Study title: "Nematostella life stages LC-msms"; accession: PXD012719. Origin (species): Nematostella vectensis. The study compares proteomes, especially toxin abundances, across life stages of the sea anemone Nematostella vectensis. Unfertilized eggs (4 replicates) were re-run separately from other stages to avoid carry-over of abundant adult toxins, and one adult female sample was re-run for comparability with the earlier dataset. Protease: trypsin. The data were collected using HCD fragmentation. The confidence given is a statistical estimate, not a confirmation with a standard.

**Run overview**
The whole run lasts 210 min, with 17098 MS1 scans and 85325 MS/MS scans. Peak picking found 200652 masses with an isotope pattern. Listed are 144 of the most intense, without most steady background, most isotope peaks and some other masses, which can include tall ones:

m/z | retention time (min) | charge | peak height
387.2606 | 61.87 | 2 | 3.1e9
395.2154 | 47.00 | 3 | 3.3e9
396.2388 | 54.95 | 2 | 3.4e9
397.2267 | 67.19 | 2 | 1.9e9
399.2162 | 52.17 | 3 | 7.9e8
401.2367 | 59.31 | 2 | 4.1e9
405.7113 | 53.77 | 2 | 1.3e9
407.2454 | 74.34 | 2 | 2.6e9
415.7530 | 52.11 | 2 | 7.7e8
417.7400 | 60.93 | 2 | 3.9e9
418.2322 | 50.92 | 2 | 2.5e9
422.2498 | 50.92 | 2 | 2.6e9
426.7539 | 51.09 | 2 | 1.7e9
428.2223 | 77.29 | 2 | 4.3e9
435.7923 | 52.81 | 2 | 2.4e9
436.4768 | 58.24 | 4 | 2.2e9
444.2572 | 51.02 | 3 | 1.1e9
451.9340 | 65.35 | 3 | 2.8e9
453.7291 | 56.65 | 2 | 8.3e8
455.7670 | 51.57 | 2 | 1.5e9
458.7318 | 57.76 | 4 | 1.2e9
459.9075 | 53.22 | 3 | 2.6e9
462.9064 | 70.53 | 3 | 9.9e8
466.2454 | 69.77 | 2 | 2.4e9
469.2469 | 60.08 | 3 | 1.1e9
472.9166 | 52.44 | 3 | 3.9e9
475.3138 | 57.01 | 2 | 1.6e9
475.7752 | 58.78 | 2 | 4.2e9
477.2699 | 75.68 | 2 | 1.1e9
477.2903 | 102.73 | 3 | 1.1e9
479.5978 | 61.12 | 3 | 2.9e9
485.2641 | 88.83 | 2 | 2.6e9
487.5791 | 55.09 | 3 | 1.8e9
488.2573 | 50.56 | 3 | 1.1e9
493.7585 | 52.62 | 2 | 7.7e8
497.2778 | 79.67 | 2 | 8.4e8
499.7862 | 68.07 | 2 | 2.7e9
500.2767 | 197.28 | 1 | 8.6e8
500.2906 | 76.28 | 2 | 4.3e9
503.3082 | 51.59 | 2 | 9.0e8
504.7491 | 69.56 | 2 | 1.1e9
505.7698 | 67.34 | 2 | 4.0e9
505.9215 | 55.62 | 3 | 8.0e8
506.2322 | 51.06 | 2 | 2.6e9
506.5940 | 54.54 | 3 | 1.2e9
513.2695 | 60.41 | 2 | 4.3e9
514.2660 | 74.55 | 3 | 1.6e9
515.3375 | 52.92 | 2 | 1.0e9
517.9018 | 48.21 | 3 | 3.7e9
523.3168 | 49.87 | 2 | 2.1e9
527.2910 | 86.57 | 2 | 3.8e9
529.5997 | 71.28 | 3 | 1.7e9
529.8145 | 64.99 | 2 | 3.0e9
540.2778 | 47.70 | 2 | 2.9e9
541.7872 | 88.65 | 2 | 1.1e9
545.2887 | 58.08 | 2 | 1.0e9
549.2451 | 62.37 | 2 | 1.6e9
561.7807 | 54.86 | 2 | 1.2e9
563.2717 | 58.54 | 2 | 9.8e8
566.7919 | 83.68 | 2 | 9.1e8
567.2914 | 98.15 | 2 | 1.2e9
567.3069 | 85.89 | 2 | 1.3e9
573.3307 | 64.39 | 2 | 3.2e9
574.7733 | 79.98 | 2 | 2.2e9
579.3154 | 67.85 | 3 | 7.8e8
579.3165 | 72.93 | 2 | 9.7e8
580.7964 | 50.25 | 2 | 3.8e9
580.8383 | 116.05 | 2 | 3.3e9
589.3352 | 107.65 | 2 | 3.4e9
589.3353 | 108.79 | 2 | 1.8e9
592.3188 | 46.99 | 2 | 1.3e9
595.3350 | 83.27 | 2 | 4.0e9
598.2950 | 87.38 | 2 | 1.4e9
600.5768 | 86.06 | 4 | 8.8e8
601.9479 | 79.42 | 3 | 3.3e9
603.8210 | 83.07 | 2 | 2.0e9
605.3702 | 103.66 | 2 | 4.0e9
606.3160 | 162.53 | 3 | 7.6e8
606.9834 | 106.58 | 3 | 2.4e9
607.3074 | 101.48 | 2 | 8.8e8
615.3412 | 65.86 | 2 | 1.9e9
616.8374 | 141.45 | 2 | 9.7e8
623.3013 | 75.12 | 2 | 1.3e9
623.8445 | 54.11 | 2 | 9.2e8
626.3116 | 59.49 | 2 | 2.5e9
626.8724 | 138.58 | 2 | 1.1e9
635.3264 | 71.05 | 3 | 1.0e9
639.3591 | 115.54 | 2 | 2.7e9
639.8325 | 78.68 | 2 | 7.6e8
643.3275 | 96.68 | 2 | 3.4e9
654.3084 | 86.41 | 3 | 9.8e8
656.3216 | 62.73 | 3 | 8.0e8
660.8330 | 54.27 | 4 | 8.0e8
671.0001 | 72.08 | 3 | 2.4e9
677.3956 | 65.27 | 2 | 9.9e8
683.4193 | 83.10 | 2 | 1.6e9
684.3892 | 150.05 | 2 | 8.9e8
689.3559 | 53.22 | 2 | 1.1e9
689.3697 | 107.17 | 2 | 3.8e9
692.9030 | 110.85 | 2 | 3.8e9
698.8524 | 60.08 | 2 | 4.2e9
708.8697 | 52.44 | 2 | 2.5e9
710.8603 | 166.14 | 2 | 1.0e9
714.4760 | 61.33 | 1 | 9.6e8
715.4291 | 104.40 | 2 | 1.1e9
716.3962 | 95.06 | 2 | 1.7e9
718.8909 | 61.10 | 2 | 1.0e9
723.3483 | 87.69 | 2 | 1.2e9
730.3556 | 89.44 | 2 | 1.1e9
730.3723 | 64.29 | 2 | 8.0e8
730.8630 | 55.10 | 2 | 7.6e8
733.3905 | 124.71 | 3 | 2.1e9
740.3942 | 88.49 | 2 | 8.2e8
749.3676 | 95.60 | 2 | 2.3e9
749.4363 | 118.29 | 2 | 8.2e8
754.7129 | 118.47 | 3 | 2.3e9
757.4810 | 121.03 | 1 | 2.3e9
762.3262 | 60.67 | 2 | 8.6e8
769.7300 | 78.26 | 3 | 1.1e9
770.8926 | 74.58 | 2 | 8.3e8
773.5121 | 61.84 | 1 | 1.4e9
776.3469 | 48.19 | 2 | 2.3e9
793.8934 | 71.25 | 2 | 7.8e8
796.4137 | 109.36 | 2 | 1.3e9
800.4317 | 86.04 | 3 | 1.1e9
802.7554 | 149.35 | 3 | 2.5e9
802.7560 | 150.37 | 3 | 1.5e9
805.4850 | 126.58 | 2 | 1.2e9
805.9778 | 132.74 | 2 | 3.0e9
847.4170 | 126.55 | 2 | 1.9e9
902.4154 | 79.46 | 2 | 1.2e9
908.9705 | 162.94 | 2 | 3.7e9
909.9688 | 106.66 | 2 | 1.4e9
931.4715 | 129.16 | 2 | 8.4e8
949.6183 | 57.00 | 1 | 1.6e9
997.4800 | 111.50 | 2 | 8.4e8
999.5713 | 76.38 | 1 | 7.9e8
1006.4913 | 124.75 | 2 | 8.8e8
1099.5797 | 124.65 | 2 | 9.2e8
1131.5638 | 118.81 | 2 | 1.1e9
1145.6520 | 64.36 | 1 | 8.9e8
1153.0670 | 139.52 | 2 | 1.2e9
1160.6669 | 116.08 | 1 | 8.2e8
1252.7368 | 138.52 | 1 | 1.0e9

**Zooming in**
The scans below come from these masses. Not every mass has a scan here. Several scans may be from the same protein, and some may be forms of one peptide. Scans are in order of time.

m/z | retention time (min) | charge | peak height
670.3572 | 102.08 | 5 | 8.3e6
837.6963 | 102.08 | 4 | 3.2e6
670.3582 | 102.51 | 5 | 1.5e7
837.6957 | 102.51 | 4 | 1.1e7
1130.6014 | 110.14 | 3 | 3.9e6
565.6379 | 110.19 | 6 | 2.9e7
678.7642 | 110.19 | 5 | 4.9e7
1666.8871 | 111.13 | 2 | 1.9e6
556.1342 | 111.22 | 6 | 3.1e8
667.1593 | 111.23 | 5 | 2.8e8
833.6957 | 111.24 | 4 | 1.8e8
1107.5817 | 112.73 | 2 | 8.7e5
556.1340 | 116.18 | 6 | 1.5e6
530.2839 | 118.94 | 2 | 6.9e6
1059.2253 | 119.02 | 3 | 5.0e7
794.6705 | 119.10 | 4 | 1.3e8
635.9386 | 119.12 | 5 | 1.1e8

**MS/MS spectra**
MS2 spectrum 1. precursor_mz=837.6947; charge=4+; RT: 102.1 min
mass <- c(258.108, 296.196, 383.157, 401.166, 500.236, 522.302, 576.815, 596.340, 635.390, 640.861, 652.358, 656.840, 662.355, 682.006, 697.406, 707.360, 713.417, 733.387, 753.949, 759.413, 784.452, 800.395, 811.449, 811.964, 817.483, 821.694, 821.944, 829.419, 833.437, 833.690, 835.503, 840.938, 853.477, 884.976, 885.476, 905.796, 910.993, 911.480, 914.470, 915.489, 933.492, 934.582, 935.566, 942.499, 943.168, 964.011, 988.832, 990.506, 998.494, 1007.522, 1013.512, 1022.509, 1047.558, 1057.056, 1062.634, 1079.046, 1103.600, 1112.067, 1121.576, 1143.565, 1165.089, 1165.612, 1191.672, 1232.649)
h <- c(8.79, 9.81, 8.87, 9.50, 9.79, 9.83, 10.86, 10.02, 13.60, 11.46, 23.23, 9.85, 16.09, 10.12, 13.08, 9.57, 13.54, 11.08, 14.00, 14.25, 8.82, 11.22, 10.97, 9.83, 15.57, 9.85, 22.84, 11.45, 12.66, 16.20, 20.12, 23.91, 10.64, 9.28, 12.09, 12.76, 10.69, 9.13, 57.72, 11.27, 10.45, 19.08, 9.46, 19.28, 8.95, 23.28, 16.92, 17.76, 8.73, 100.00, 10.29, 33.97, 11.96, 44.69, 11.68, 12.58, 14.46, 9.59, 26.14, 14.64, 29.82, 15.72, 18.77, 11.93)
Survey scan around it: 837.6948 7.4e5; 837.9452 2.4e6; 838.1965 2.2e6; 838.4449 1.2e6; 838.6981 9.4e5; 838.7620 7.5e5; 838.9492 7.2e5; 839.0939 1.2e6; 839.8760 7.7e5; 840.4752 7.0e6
Hits:
1) VTLAHLTVVQELC[Carbamidomethyl]DM[Oxidation]DLLKTPEHFPIRR (0.99)
From: Vitellogenin (NEMVEDRAFT_v1g205229, A7S177)
What each peak is:
576.815,y9²⁺
640.861,y10²⁺
697.406,y11²⁺
753.949,y12²⁺
811.449,y13²⁺
884.976,y14²⁺
942.499,y15²⁺
1022.509,y16²⁺
682.006,y16³⁺
1079.046,y17²⁺
1143.565,y18²⁺
522.302,b5
635.390,b6
835.503,b8
934.582,b9
1062.634,b10
1191.672,b11
596.340,b11²⁺
933.492,y15-H2O²⁺
990.506,y16-CH4SO²⁺
1013.512,y16-H2O²⁺
296.196,b3-H2O
817.483,b8-H2O
821.694,precursor-CH4SO⁴⁺
833.437,precursor-NH3⁴⁺
821.944,precursor-CH4SO⁴⁺ iso1
833.690,precursor-NH3⁴⁺ iso1
885.476,y14²⁺ iso1

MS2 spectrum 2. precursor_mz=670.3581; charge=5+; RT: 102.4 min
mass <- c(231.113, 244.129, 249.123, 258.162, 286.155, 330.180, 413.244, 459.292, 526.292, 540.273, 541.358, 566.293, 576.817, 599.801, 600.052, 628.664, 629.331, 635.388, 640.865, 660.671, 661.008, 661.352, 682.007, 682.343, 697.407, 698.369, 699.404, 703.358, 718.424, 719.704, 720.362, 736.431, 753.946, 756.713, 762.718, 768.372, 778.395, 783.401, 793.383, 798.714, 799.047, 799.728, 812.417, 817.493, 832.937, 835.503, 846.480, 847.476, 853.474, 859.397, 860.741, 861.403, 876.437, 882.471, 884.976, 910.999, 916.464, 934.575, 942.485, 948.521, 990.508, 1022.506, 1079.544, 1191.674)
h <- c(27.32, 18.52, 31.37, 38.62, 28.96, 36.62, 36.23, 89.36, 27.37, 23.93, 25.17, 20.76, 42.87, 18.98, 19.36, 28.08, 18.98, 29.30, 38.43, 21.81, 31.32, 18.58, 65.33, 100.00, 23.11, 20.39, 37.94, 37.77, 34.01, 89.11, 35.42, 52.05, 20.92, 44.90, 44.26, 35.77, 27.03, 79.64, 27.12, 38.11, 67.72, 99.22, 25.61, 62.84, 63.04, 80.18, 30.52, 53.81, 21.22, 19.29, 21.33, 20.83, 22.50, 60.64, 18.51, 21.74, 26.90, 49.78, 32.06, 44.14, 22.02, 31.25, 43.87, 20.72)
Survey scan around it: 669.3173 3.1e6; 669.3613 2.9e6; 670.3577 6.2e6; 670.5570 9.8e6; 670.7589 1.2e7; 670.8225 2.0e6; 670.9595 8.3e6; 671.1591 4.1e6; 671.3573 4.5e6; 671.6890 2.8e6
The same neutral mass as scan 1, at another charge and at about the same time. The peaks in common include scan 1's y9²⁺, y10²⁺, y11²⁺, y12²⁺, y14²⁺, y15²⁺, y16²⁺ and y16³⁺.
Hits:
1) VTLAHLTVVQELC[Carbamidomethyl]DM[Oxidation]DLLKTPEHFPIRR (0.99)
From: Vitellogenin (NEMVEDRAFT_v1g205229, A7S177)
What each peak is:
541.358,y4
413.244,y6²⁺
526.292,y8²⁺
576.817,y9²⁺
640.865,y10²⁺
697.407,y11²⁺
753.946,y12²⁺
884.976,y14²⁺
942.485,y15²⁺
628.664,y15³⁺
1022.506,y16²⁺
682.007,y16³⁺
719.704,y17³⁺
762.718,y18³⁺
635.388,b6
736.431,b7
835.503,b8
934.575,b9
1191.674,b11
990.508,y16-CH4SO²⁺
718.424,b7-H2O
817.493,b8-H2O
682.343,y16³⁺ iso1

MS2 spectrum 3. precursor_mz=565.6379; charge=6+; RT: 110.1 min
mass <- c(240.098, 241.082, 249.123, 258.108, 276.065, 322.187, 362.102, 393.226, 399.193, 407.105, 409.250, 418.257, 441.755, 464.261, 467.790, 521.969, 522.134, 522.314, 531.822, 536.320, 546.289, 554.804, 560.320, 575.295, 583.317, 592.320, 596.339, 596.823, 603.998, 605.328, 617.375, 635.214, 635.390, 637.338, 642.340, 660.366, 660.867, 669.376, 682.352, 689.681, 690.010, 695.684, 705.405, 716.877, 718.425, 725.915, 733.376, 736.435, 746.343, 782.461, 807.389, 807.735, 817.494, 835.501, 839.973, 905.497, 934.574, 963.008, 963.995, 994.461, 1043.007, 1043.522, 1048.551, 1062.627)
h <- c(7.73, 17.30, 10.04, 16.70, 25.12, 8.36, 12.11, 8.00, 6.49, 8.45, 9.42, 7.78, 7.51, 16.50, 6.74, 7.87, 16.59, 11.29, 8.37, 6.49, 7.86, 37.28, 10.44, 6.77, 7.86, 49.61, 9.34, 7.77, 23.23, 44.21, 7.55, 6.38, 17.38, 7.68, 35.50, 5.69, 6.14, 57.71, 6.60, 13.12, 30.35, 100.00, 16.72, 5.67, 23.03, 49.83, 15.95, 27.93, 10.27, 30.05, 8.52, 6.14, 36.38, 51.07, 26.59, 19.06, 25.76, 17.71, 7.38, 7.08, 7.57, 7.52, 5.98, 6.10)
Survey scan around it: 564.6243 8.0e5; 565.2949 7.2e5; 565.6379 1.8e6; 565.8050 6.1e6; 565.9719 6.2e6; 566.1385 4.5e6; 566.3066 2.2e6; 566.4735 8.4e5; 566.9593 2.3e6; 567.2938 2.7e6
Relative to scan 2, this peptide measures about 41.03 Da heavier. Shared peaks include that scan's b6, b7, b8 and b9. Moved by the same mass, divided by the ion's charge: that scan's y14²⁺ to 905.497, y15²⁺ to 963.008, y15³⁺ to 642.340, y16³⁺ to 695.684, y17³⁺ to 733.376.
Hits:
1) VTLAHLTVVQELC[Carbamidomethyl]DMDLLKTPEH[Carbamidomethyl]FPIRR (0.65)
From: Vitellogenin (NEMVEDRAFT_v1g205229, A7S177), if the peptide is right
What each peak is:
441.755,y6²⁺
554.804,y8²⁺
605.328,y9²⁺
669.376,y10²⁺
725.915,y11²⁺
782.461,y12²⁺
521.969,y12³⁺
839.973,y13²⁺
560.320,y13³⁺
905.497,y14²⁺
603.998,y14³⁺
963.008,y15²⁺
642.340,y15³⁺
695.684,y16³⁺
733.376,y17³⁺
635.390,b6
736.435,b7
835.501,b8
418.257,b8²⁺
934.574,b9
467.790,b9²⁺
1062.627,b10
531.822,b10²⁺
596.339,b11²⁺
546.289,y8-NH3²⁺
596.823,y9-NH3²⁺
660.366,y10-H2O²⁺
660.867,y10-NH3²⁺
617.375,b6-H2O
718.425,b7-H2O
817.494,b8-H2O
409.250,b8-H2O²⁺
240.098,internal-QE-H2O
258.108,internal-QE
276.065,internal-C[Carbamidomethyl]D
322.187,internal-LAH
362.102,internal-DMD
407.105,internal-C[Carbamidomethyl]DM
522.134,internal-C[Carbamidomethyl]DMD

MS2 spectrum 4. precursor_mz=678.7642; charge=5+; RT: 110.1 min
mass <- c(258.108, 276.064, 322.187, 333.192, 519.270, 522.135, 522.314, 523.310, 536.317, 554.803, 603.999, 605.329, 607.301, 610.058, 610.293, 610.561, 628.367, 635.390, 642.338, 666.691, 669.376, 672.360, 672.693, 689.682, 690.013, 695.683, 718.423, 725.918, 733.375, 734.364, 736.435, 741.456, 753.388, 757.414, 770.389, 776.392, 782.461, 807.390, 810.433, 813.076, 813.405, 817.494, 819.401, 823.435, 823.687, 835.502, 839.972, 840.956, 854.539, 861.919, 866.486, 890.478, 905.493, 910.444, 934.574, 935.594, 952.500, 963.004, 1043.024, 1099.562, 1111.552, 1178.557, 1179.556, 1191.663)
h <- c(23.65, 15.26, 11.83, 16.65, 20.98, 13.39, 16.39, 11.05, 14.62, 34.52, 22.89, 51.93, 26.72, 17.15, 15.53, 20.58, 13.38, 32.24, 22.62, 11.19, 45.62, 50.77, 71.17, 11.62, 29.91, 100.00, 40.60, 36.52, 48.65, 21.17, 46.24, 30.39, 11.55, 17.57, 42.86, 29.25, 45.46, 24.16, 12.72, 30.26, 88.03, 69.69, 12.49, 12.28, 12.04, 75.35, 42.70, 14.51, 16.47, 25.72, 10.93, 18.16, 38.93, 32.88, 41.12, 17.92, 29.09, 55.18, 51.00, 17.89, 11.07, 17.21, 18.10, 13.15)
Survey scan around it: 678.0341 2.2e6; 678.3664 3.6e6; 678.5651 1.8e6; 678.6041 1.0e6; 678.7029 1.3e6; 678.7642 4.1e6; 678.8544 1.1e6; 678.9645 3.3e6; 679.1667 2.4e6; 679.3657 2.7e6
Hits:
1) VTLAHLTVVQELC[Carbamidomethyl]DM[Oxidation]DLLK[Acetyl]TPEHFPIRR (0.30)
From: Vitellogenin (NEMVEDRAFT_v1g205229, A7S177), if the peptide is right
What each peak is:
718.423,y11²⁺
819.401,y19³⁺
522.314,b5
635.390,b6
736.435,b7
835.502,b8
934.574,b9
1191.663,b11
817.494,b8-H2O
523.310,b10-NH3²⁺

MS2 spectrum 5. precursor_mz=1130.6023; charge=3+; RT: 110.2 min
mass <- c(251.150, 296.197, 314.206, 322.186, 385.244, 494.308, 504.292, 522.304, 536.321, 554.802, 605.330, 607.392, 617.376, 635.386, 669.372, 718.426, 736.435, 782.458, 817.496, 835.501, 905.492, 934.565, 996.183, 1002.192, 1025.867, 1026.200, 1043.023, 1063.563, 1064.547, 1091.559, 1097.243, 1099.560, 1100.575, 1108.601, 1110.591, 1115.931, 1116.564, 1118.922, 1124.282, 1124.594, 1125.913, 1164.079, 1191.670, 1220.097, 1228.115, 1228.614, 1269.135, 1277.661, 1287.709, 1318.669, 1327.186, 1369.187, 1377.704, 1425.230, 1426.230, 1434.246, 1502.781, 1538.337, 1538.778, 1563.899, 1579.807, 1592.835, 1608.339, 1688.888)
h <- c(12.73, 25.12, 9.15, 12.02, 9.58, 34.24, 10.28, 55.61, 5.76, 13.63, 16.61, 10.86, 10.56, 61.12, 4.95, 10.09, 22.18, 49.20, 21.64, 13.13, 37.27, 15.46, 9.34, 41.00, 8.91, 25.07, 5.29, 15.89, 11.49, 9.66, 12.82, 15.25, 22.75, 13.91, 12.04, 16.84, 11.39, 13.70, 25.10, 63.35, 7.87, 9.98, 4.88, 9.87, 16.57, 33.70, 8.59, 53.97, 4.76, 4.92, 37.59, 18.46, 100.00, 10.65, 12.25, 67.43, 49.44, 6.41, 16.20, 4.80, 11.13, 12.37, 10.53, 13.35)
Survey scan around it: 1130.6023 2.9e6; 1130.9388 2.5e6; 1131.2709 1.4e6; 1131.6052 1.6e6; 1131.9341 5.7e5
Hits:
1) VTLAHLTVVQELC[Carbamidomethyl]DMDLLK[Carboxymethyl]TPEHFPIRR (0.30)
From: Vitellogenin (NEMVEDRAFT_v1g205229, A7S177), if the peptide is right
What each peak is:
1228.614,y19²⁺
1538.778,y25²⁺
314.206,b3
385.244,b4
522.304,b5
635.386,b6
736.435,b7
835.501,b8
934.565,b9
1191.670,b11
1579.807,b14
1425.230,b24²⁺
1608.339,b27²⁺
1091.559,y17-NH3²⁺
1220.097,y19-NH3²⁺
1269.135,y20-H2O²⁺
1318.669,y21-H2O²⁺
1369.187,y22-H2O²⁺
1426.230,y23-NH3²⁺
296.197,b3-H2O
504.292,b5-H2O
617.376,b6-H2O
718.426,b7-H2O
817.496,b8-H2O
1287.709,b12-NH3
1110.591,b19-H2O²⁺
494.308,a5
607.392,a6
1124.594,precursor-H2O³⁺
322.186,internal-LAH

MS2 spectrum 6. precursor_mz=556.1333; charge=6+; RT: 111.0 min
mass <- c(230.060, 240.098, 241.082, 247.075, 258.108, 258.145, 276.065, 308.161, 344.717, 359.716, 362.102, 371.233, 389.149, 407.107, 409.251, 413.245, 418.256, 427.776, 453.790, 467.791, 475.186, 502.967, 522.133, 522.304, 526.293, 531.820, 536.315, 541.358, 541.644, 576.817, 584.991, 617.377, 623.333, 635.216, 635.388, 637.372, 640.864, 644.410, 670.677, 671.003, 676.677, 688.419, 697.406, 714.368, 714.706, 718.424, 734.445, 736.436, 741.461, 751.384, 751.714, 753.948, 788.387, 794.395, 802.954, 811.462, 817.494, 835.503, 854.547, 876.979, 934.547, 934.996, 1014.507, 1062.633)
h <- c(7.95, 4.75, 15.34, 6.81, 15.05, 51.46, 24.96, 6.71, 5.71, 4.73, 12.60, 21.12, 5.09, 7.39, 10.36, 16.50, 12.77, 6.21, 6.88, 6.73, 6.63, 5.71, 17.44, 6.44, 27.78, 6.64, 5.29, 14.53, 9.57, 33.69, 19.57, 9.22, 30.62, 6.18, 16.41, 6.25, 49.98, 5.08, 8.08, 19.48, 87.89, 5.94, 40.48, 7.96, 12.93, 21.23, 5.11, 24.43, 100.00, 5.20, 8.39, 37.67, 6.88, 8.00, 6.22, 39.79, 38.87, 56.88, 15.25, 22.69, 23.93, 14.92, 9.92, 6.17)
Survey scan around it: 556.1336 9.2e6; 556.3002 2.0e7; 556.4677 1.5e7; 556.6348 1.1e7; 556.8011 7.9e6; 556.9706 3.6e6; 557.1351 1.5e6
Relative to scan 1, this peptide measures about 15.99 Da lighter. Shared peaks include scan 1's b6, b8, b10, y9²⁺, y10²⁺, y11²⁺, y12²⁺ and y13²⁺. Moved by the same mass, divided by the ion's charge: that scan's y14²⁺ to 876.979, y16²⁺ to 1014.507, y16³⁺ to 676.677.
Hits:
1) VTLAHLTVVQELC[Carbamidomethyl]DMDLLKTPEHFPIRR (0.99)
From: Vitellogenin (NEMVEDRAFT_v1g205229, A7S177)
What each peak is:
541.358,y4
688.419,y5
344.717,y5²⁺
413.245,y6²⁺
526.293,y8²⁺
576.817,y9²⁺
640.864,y10²⁺
697.406,y11²⁺
753.948,y12²⁺
502.967,y12³⁺
811.462,y13²⁺
876.979,y14²⁺
584.991,y14³⁺
623.333,y15³⁺
1014.507,y16²⁺
676.677,y16³⁺
714.368,y17³⁺
522.304,b5
635.388,b6
736.436,b7
835.503,b8
418.256,b8²⁺
467.791,b9²⁺
1062.633,b10
531.820,b10²⁺
802.954,y13-NH3²⁺
617.377,b6-H2O
718.424,b7-H2O
359.716,b7-H2O²⁺
817.494,b8-H2O
409.251,b8-H2O²⁺
240.098,internal-QE-H2O
247.075,internal-DM
258.108,internal-QE
276.065,internal-C[Carbamidomethyl]D
362.102,internal-DMD
389.149,internal-LC[Carbamidomethyl]D
407.107,internal-C[Carbamidomethyl]DM
475.186,internal-DMDL
522.133,internal-C[Carbamidomethyl]DMD
714.706,y17³⁺ iso1

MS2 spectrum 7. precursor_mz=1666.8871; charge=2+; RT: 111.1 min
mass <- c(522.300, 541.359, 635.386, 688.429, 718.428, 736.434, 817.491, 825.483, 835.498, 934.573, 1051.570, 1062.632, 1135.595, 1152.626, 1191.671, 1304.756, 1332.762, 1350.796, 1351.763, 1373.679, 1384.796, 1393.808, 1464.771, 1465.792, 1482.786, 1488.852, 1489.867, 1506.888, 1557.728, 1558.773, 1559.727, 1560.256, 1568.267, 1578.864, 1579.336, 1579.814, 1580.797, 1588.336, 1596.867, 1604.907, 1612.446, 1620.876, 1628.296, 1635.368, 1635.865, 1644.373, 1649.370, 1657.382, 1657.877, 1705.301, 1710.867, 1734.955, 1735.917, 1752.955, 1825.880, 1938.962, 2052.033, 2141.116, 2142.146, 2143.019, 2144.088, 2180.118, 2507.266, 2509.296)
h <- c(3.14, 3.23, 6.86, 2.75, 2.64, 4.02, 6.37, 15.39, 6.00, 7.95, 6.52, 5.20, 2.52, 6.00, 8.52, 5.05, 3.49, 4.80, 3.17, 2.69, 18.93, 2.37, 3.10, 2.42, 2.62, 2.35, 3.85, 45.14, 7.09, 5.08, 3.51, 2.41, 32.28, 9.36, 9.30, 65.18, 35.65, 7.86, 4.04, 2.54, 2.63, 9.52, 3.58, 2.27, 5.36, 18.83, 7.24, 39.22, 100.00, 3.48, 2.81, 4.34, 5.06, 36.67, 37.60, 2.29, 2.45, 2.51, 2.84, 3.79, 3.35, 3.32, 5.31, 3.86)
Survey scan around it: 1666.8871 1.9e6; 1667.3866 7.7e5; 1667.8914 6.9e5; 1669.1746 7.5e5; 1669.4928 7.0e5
Hits:
1) VTLAHLTVVQELC[Carbamidomethyl]DMDLLKTPEHFPIRR with an M+1 precursor (0.99)
From: Vitellogenin (NEMVEDRAFT_v1g205229, A7S177)
What each peak is:
541.359,y4
688.429,y5
825.483,y6
1051.570,y8
1152.626,y9
1393.808,y11
1506.888,y12
1752.955,y14
2141.116,y17
522.300,b5
635.386,b6
736.434,b7
835.498,b8
934.573,b9
1062.632,b10
1191.671,b11
1304.756,b12
1464.771,b13
1579.814,b14
1710.867,b15
1825.880,b16
1938.962,b17
2052.033,b18
2180.118,b19
2507.266,b22
1579.336,b27²⁺
1489.867,y12-NH3
1604.907,y13-NH3
1734.955,y14-H2O
1735.917,y14-NH3
718.428,b7-H2O
817.491,b8-H2O
1657.382,precursor-H2O²⁺
1657.877,precursor-NH3²⁺

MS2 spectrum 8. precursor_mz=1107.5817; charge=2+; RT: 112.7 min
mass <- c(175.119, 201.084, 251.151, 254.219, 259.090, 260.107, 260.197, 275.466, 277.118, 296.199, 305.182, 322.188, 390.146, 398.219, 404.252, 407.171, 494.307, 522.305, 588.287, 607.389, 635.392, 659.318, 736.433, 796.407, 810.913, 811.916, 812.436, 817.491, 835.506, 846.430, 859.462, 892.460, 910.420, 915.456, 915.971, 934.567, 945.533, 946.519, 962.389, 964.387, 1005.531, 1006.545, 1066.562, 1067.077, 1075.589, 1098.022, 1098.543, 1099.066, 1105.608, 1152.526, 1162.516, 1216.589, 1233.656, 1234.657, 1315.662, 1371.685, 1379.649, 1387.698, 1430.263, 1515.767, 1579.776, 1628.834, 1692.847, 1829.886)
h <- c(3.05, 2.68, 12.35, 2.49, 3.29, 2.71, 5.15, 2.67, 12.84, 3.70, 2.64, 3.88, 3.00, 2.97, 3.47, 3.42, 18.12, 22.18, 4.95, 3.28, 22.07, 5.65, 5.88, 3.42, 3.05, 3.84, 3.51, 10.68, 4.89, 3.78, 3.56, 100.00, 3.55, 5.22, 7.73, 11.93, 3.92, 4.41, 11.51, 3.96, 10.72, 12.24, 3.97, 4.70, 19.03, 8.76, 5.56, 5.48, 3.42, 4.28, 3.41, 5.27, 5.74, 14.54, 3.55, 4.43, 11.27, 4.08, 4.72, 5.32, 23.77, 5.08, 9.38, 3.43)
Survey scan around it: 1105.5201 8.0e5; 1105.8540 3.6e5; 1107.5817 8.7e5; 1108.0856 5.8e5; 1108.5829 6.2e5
Relative to scan 1, the neutral mass is about 1133.60 Da lighter. Recurring here: that scan's b5, b6, b8 and b9.
Hits:
1) VTLAHLTVVQELC[Carbamidomethyl]DM[Oxidation]DLLK (0.90)
From: Vitellogenin (NEMVEDRAFT_v1g205229, A7S177)
What each peak is:
260.197,y2
1152.526,y9
1379.649,y11
1579.776,y13
1692.847,y14
1829.886,y15
915.456,y15²⁺
522.305,b5
635.392,b6
736.433,b7
835.506,b8
934.567,b9
1216.589,y10-CH4SO
1315.662,y11-CH4SO
1515.767,y13-CH4SO
296.199,b3-H2O
817.491,b8-H2O
494.307,a5
607.389,a6
1099.066,precursor-NH3²⁺
322.188,internal-LAH

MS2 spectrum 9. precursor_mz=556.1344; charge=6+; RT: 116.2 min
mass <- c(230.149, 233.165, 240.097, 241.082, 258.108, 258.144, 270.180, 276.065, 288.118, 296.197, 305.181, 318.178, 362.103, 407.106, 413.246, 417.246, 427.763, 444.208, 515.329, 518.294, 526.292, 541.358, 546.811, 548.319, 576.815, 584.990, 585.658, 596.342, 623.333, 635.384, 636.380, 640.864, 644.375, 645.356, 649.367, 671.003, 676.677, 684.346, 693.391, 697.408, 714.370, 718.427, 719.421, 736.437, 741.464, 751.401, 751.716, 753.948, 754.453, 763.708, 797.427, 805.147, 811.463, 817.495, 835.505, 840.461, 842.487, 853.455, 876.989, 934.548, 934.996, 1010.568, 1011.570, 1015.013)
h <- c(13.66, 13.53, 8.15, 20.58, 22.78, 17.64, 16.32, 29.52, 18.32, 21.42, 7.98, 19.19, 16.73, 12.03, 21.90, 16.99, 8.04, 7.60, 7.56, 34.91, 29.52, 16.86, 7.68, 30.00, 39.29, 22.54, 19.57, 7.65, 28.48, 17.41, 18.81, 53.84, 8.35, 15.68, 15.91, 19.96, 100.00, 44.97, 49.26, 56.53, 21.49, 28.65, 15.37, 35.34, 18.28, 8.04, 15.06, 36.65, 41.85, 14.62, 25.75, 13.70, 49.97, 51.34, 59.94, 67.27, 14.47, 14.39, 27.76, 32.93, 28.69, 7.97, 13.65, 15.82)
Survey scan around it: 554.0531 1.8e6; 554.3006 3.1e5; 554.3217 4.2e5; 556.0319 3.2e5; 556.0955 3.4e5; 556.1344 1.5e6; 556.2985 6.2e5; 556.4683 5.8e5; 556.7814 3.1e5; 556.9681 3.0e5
The same precursor as scan 6, but 5 min later. Recurring here: that scan's y11²⁺, y12²⁺, y13²⁺, y14²⁺, y14³⁺, y15³⁺, y16³⁺ and y17³⁺.
Hits:
1) VTLAHLTVVQELC[Carbamidomethyl]DMDLLKTPEHFPIRR (0.99)
From: Vitellogenin (NEMVEDRAFT_v1g205229, A7S177)
What each peak is:
541.358,y4
230.149,y5³⁺
413.246,y6²⁺
526.292,y8²⁺
576.815,y9²⁺
640.864,y10²⁺
697.408,y11²⁺
753.948,y12²⁺
811.463,y13²⁺
876.989,y14²⁺
584.990,y14³⁺
623.333,y15³⁺
676.677,y16³⁺
714.370,y17³⁺
635.384,b6
736.437,b7
835.505,b8
596.342,b11²⁺
296.197,b3-H2O
718.427,b7-H2O
817.495,b8-H2O
644.375,b12-NH3²⁺
240.097,internal-QE-H2O
258.108,internal-QE
276.065,internal-C[Carbamidomethyl]D
362.103,internal-DMD
407.106,internal-C[Carbamidomethyl]DM
754.453,y12²⁺ iso1
Apparently also in the isolation window: VGIFGFLATGK, charge 2, m/z 555.32; its peaks: b3 270.180, y3 305.181, y7 693.391, y8 840.461, y10 1010.568

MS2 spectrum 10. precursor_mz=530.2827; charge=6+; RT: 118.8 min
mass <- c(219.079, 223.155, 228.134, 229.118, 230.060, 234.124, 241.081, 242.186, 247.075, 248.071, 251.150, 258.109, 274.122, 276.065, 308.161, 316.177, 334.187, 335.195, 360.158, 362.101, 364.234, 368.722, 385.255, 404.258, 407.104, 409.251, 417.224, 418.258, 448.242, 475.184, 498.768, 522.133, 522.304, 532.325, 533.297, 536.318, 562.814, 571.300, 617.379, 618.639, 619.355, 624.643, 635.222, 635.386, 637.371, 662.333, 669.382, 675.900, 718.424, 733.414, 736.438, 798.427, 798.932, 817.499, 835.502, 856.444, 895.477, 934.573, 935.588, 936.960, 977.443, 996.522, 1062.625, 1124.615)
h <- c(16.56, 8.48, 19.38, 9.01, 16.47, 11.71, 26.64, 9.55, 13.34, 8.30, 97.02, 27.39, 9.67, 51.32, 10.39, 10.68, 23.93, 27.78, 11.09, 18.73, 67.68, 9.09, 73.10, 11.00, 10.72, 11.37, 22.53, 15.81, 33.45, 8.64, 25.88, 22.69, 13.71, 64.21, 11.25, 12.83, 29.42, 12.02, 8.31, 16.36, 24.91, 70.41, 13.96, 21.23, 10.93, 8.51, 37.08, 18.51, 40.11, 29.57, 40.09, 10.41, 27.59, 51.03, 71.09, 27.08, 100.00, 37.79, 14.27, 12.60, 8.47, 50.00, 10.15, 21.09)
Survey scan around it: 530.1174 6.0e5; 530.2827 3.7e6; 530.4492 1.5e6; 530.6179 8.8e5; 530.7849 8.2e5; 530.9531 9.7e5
Hits:
1) VTLAHLTVVQELC[Carbamidomethyl]DMDLLKTPEHFPIR with an M+1 precursor (0.98)
From: Vitellogenin (NEMVEDRAFT_v1g205229, A7S177)
What each peak is:
385.255,y3
532.325,y4
669.382,y5
335.195,y5²⁺
798.427,y6
895.477,y7
448.242,y7²⁺
996.522,y8
498.768,y8²⁺
1124.615,y9
562.814,y9²⁺
619.355,y10²⁺
675.900,y11²⁺
733.414,y12²⁺
798.932,y13²⁺
856.444,y14²⁺
571.300,y14³⁺
624.643,y15³⁺
662.333,y16³⁺
522.304,b5
635.386,b6
736.438,b7
368.722,b7²⁺
835.502,b8
418.258,b8²⁺
934.573,b9
1062.625,b10
617.379,b6-H2O
718.424,b7-H2O
817.499,b8-H2O
409.251,b8-H2O²⁺
219.079,internal-DM-CO
223.155,internal-HL-CO
228.134,internal-VQ
229.118,internal-DL
242.186,internal-LK
247.075,internal-DM
248.071,internal-C[Carbamidomethyl]D-CO
251.150,internal-HL
258.109,internal-QE
274.122,internal-LC[Carbamidomethyl]
276.065,internal-C[Carbamidomethyl]D
360.158,internal-MDL
362.101,internal-DMD
407.104,internal-C[Carbamidomethyl]DM
475.184,internal-DMDL
522.133,internal-C[Carbamidomethyl]DMD

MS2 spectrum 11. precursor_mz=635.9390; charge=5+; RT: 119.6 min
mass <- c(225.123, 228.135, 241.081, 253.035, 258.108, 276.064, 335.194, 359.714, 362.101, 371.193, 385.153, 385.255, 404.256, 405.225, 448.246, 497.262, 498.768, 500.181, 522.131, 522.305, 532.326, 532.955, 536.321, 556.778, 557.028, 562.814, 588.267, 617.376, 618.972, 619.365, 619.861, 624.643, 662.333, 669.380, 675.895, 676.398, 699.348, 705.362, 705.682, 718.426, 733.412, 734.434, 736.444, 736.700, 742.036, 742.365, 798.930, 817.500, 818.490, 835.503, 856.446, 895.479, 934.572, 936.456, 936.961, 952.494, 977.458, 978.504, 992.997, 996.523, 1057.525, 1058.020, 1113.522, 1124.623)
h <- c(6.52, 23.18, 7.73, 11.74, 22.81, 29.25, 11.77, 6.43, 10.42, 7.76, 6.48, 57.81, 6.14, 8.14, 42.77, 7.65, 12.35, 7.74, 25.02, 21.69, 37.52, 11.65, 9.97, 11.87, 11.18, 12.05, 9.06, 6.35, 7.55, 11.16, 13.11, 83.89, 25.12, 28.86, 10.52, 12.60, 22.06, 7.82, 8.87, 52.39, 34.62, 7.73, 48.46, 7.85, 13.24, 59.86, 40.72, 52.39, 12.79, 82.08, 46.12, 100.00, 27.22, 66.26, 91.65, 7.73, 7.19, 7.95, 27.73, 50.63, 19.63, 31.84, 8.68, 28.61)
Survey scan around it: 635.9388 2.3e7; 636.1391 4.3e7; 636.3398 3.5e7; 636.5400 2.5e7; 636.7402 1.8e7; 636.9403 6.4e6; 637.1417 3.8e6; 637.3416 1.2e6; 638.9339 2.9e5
Relative to scan 6, this peptide measures about 156.10 Da lighter. Recurring here: scan 6's b5, b7 and b8. Moved by the same mass, divided by the ion's charge: that scan's y4 to 385.255 (y3 here), y5 to 532.326 (y4 here), y6²⁺ to 335.194 (y5²⁺ here), y8²⁺ to 448.246 (y7²⁺ here), y9²⁺ to 498.768 (y8²⁺ here).
Hits:
1) VTLAHLTVVQELC[Carbamidomethyl]DMDLLKTPEHFPIR (0.99)
From: Vitellogenin (NEMVEDRAFT_v1g205229, A7S177)
What each peak is:
385.255,y3
532.326,y4
669.380,y5
335.194,y5²⁺
895.479,y7
448.246,y7²⁺
996.523,y8
498.768,y8²⁺
1124.623,y9
562.814,y9²⁺
619.365,y10²⁺
675.895,y11²⁺
733.412,y12²⁺
798.930,y13²⁺
532.955,y13³⁺
856.446,y14²⁺
936.456,y15²⁺
624.643,y15³⁺
992.997,y16²⁺
662.333,y16³⁺
1057.525,y17²⁺
705.362,y17³⁺
522.305,b5
736.444,b7
835.503,b8
934.572,b9
978.504,y8-H2O
617.376,b6-H2O
718.426,b7-H2O
359.714,b7-H2O²⁺
817.500,b8-H2O
228.135,internal-VQ
258.108,internal-QE
276.064,internal-C[Carbamidomethyl]D
362.101,internal-DMD
371.193,internal-QEL
522.131,internal-C[Carbamidomethyl]DMD
619.861,y10²⁺ iso1
676.398,y11²⁺ iso1
936.961,y15²⁺ iso1
1058.020,y17²⁺ iso1

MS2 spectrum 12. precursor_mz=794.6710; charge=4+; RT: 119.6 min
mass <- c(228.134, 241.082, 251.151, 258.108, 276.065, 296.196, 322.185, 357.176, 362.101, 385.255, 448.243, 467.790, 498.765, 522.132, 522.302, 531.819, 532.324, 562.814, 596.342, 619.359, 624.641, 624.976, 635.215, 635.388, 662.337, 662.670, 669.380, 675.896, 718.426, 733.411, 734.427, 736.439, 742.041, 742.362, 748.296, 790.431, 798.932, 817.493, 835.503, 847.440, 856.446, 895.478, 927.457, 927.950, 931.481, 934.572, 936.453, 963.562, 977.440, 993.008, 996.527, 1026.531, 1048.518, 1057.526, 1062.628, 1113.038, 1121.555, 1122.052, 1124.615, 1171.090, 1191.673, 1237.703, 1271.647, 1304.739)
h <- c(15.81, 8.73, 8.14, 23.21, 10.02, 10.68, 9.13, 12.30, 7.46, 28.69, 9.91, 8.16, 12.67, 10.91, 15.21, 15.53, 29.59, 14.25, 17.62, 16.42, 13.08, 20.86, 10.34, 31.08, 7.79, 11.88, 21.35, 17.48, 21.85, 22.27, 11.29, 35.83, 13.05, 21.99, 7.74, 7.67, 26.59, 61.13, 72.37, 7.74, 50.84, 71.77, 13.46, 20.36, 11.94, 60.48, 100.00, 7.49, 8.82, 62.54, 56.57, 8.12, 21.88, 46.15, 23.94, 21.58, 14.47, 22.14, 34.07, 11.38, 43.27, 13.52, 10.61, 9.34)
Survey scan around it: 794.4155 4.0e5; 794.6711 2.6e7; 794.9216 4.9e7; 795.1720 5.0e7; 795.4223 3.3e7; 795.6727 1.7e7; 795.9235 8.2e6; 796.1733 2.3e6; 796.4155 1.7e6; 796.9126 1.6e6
The same neutral mass as scan 11, in a different charge state and at about the same time. Shared peaks include scan 11's y12²⁺, y13²⁺, y14²⁺, y15²⁺, y15³⁺, y16²⁺, y16³⁺ and y17²⁺.
Hits:
1) VTLAHLTVVQELC[Carbamidomethyl]DMDLLKTPEHFPIR (0.99)
From: Vitellogenin (NEMVEDRAFT_v1g205229, A7S177)
What each peak is:
385.255,y3
532.324,y4
669.380,y5
895.478,y7
448.243,y7²⁺
996.527,y8
498.765,y8²⁺
1124.615,y9
562.814,y9²⁺
1237.703,y10
619.359,y10²⁺
675.896,y11²⁺
733.411,y12²⁺
798.932,y13²⁺
856.446,y14²⁺
936.453,y15²⁺
624.641,y15³⁺
993.008,y16²⁺
662.337,y16³⁺
1057.526,y17²⁺
1121.555,y18²⁺
1171.090,y19²⁺
522.302,b5
635.388,b6
736.439,b7
835.503,b8
934.572,b9
467.790,b9²⁺
1062.628,b10
531.819,b10²⁺
1191.673,b11
596.342,b11²⁺
1026.531,b18²⁺
847.440,y14-H2O²⁺
927.457,y15-H2O²⁺
927.950,y15-NH3²⁺
1048.518,y17-H2O²⁺
1113.038,y18-NH3²⁺
296.196,b3-H2O
718.426,b7-H2O
817.493,b8-H2O
228.134,internal-VQ
251.151,internal-HL
258.108,internal-QE
276.065,internal-C[Carbamidomethyl]D
322.185,internal-LAH
357.176,internal-VQE
362.101,internal-DMD
522.132,internal-C[Carbamidomethyl]DMD
624.976,y15³⁺ iso1
662.670,y16³⁺ iso1
1122.052,y18²⁺ iso1

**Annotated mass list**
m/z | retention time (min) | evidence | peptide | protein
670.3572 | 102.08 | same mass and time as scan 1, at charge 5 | VTLAHLTVVQELC[Carbamidomethyl]DM[Oxidation]DLLKTPEHFPIRR | Vitellogenin (A7S177)
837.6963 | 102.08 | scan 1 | VTLAHLTVVQELC[Carbamidomethyl]DM[Oxidation]DLLKTPEHFPIRR | Vitellogenin (A7S177)
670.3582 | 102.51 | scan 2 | VTLAHLTVVQELC[Carbamidomethyl]DM[Oxidation]DLLKTPEHFPIRR | Vitellogenin (A7S177)
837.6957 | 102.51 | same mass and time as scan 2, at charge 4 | VTLAHLTVVQELC[Carbamidomethyl]DM[Oxidation]DLLKTPEHFPIRR | Vitellogenin (A7S177)
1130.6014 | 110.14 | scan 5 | VTLAHLTVVQELC[Carbamidomethyl]DMDLLK[Carboxymethyl]TPEHFPIRR (only a guess) | Vitellogenin (A7S177), if the peptide is right
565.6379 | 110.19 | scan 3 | VTLAHLTVVQELC[Carbamidomethyl]DMDLLKTPEH[Carbamidomethyl]FPIRR (uncertain) | Vitellogenin (A7S177), if the peptide is right
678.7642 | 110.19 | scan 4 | VTLAHLTVVQELC[Carbamidomethyl]DM[Oxidation]DLLK[Acetyl]TPEHFPIRR (only a guess) | Vitellogenin (A7S177), if the peptide is right
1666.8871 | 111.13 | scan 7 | VTLAHLTVVQELC[Carbamidomethyl]DMDLLKTPEHFPIRR with an M+1 precursor | Vitellogenin (A7S177)
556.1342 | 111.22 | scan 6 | VTLAHLTVVQELC[Carbamidomethyl]DMDLLKTPEHFPIRR | Vitellogenin (A7S177)
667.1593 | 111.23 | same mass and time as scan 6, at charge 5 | VTLAHLTVVQELC[Carbamidomethyl]DMDLLKTPEHFPIRR | Vitellogenin (A7S177)
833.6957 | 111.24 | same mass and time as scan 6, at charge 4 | VTLAHLTVVQELC[Carbamidomethyl]DMDLLKTPEHFPIRR | Vitellogenin (A7S177)
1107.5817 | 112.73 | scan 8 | VTLAHLTVVQELC[Carbamidomethyl]DM[Oxidation]DLLK | Vitellogenin (A7S177)
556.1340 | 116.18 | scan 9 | VTLAHLTVVQELC[Carbamidomethyl]DMDLLKTPEHFPIRR | Vitellogenin (A7S177)
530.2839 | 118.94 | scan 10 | VTLAHLTVVQELC[Carbamidomethyl]DMDLLKTPEHFPIR with an M+1 precursor | Vitellogenin (A7S177)
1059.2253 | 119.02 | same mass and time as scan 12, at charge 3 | VTLAHLTVVQELC[Carbamidomethyl]DMDLLKTPEHFPIR | Vitellogenin (A7S177)
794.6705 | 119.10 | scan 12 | VTLAHLTVVQELC[Carbamidomethyl]DMDLLKTPEHFPIR | Vitellogenin (A7S177)
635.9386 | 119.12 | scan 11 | VTLAHLTVVQELC[Carbamidomethyl]DMDLLKTPEHFPIR | Vitellogenin (A7S177)

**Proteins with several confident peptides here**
- Scans 1, 2, 6, 7, 8, 9, 10, 11 and 12: 3 peptides of Vitellogenin (NEMVEDRAFT_v1g205229, A7S177). These scans cover residues 487-514 of its 1488 residues. Scans 3, 4 and 5 may belong here too.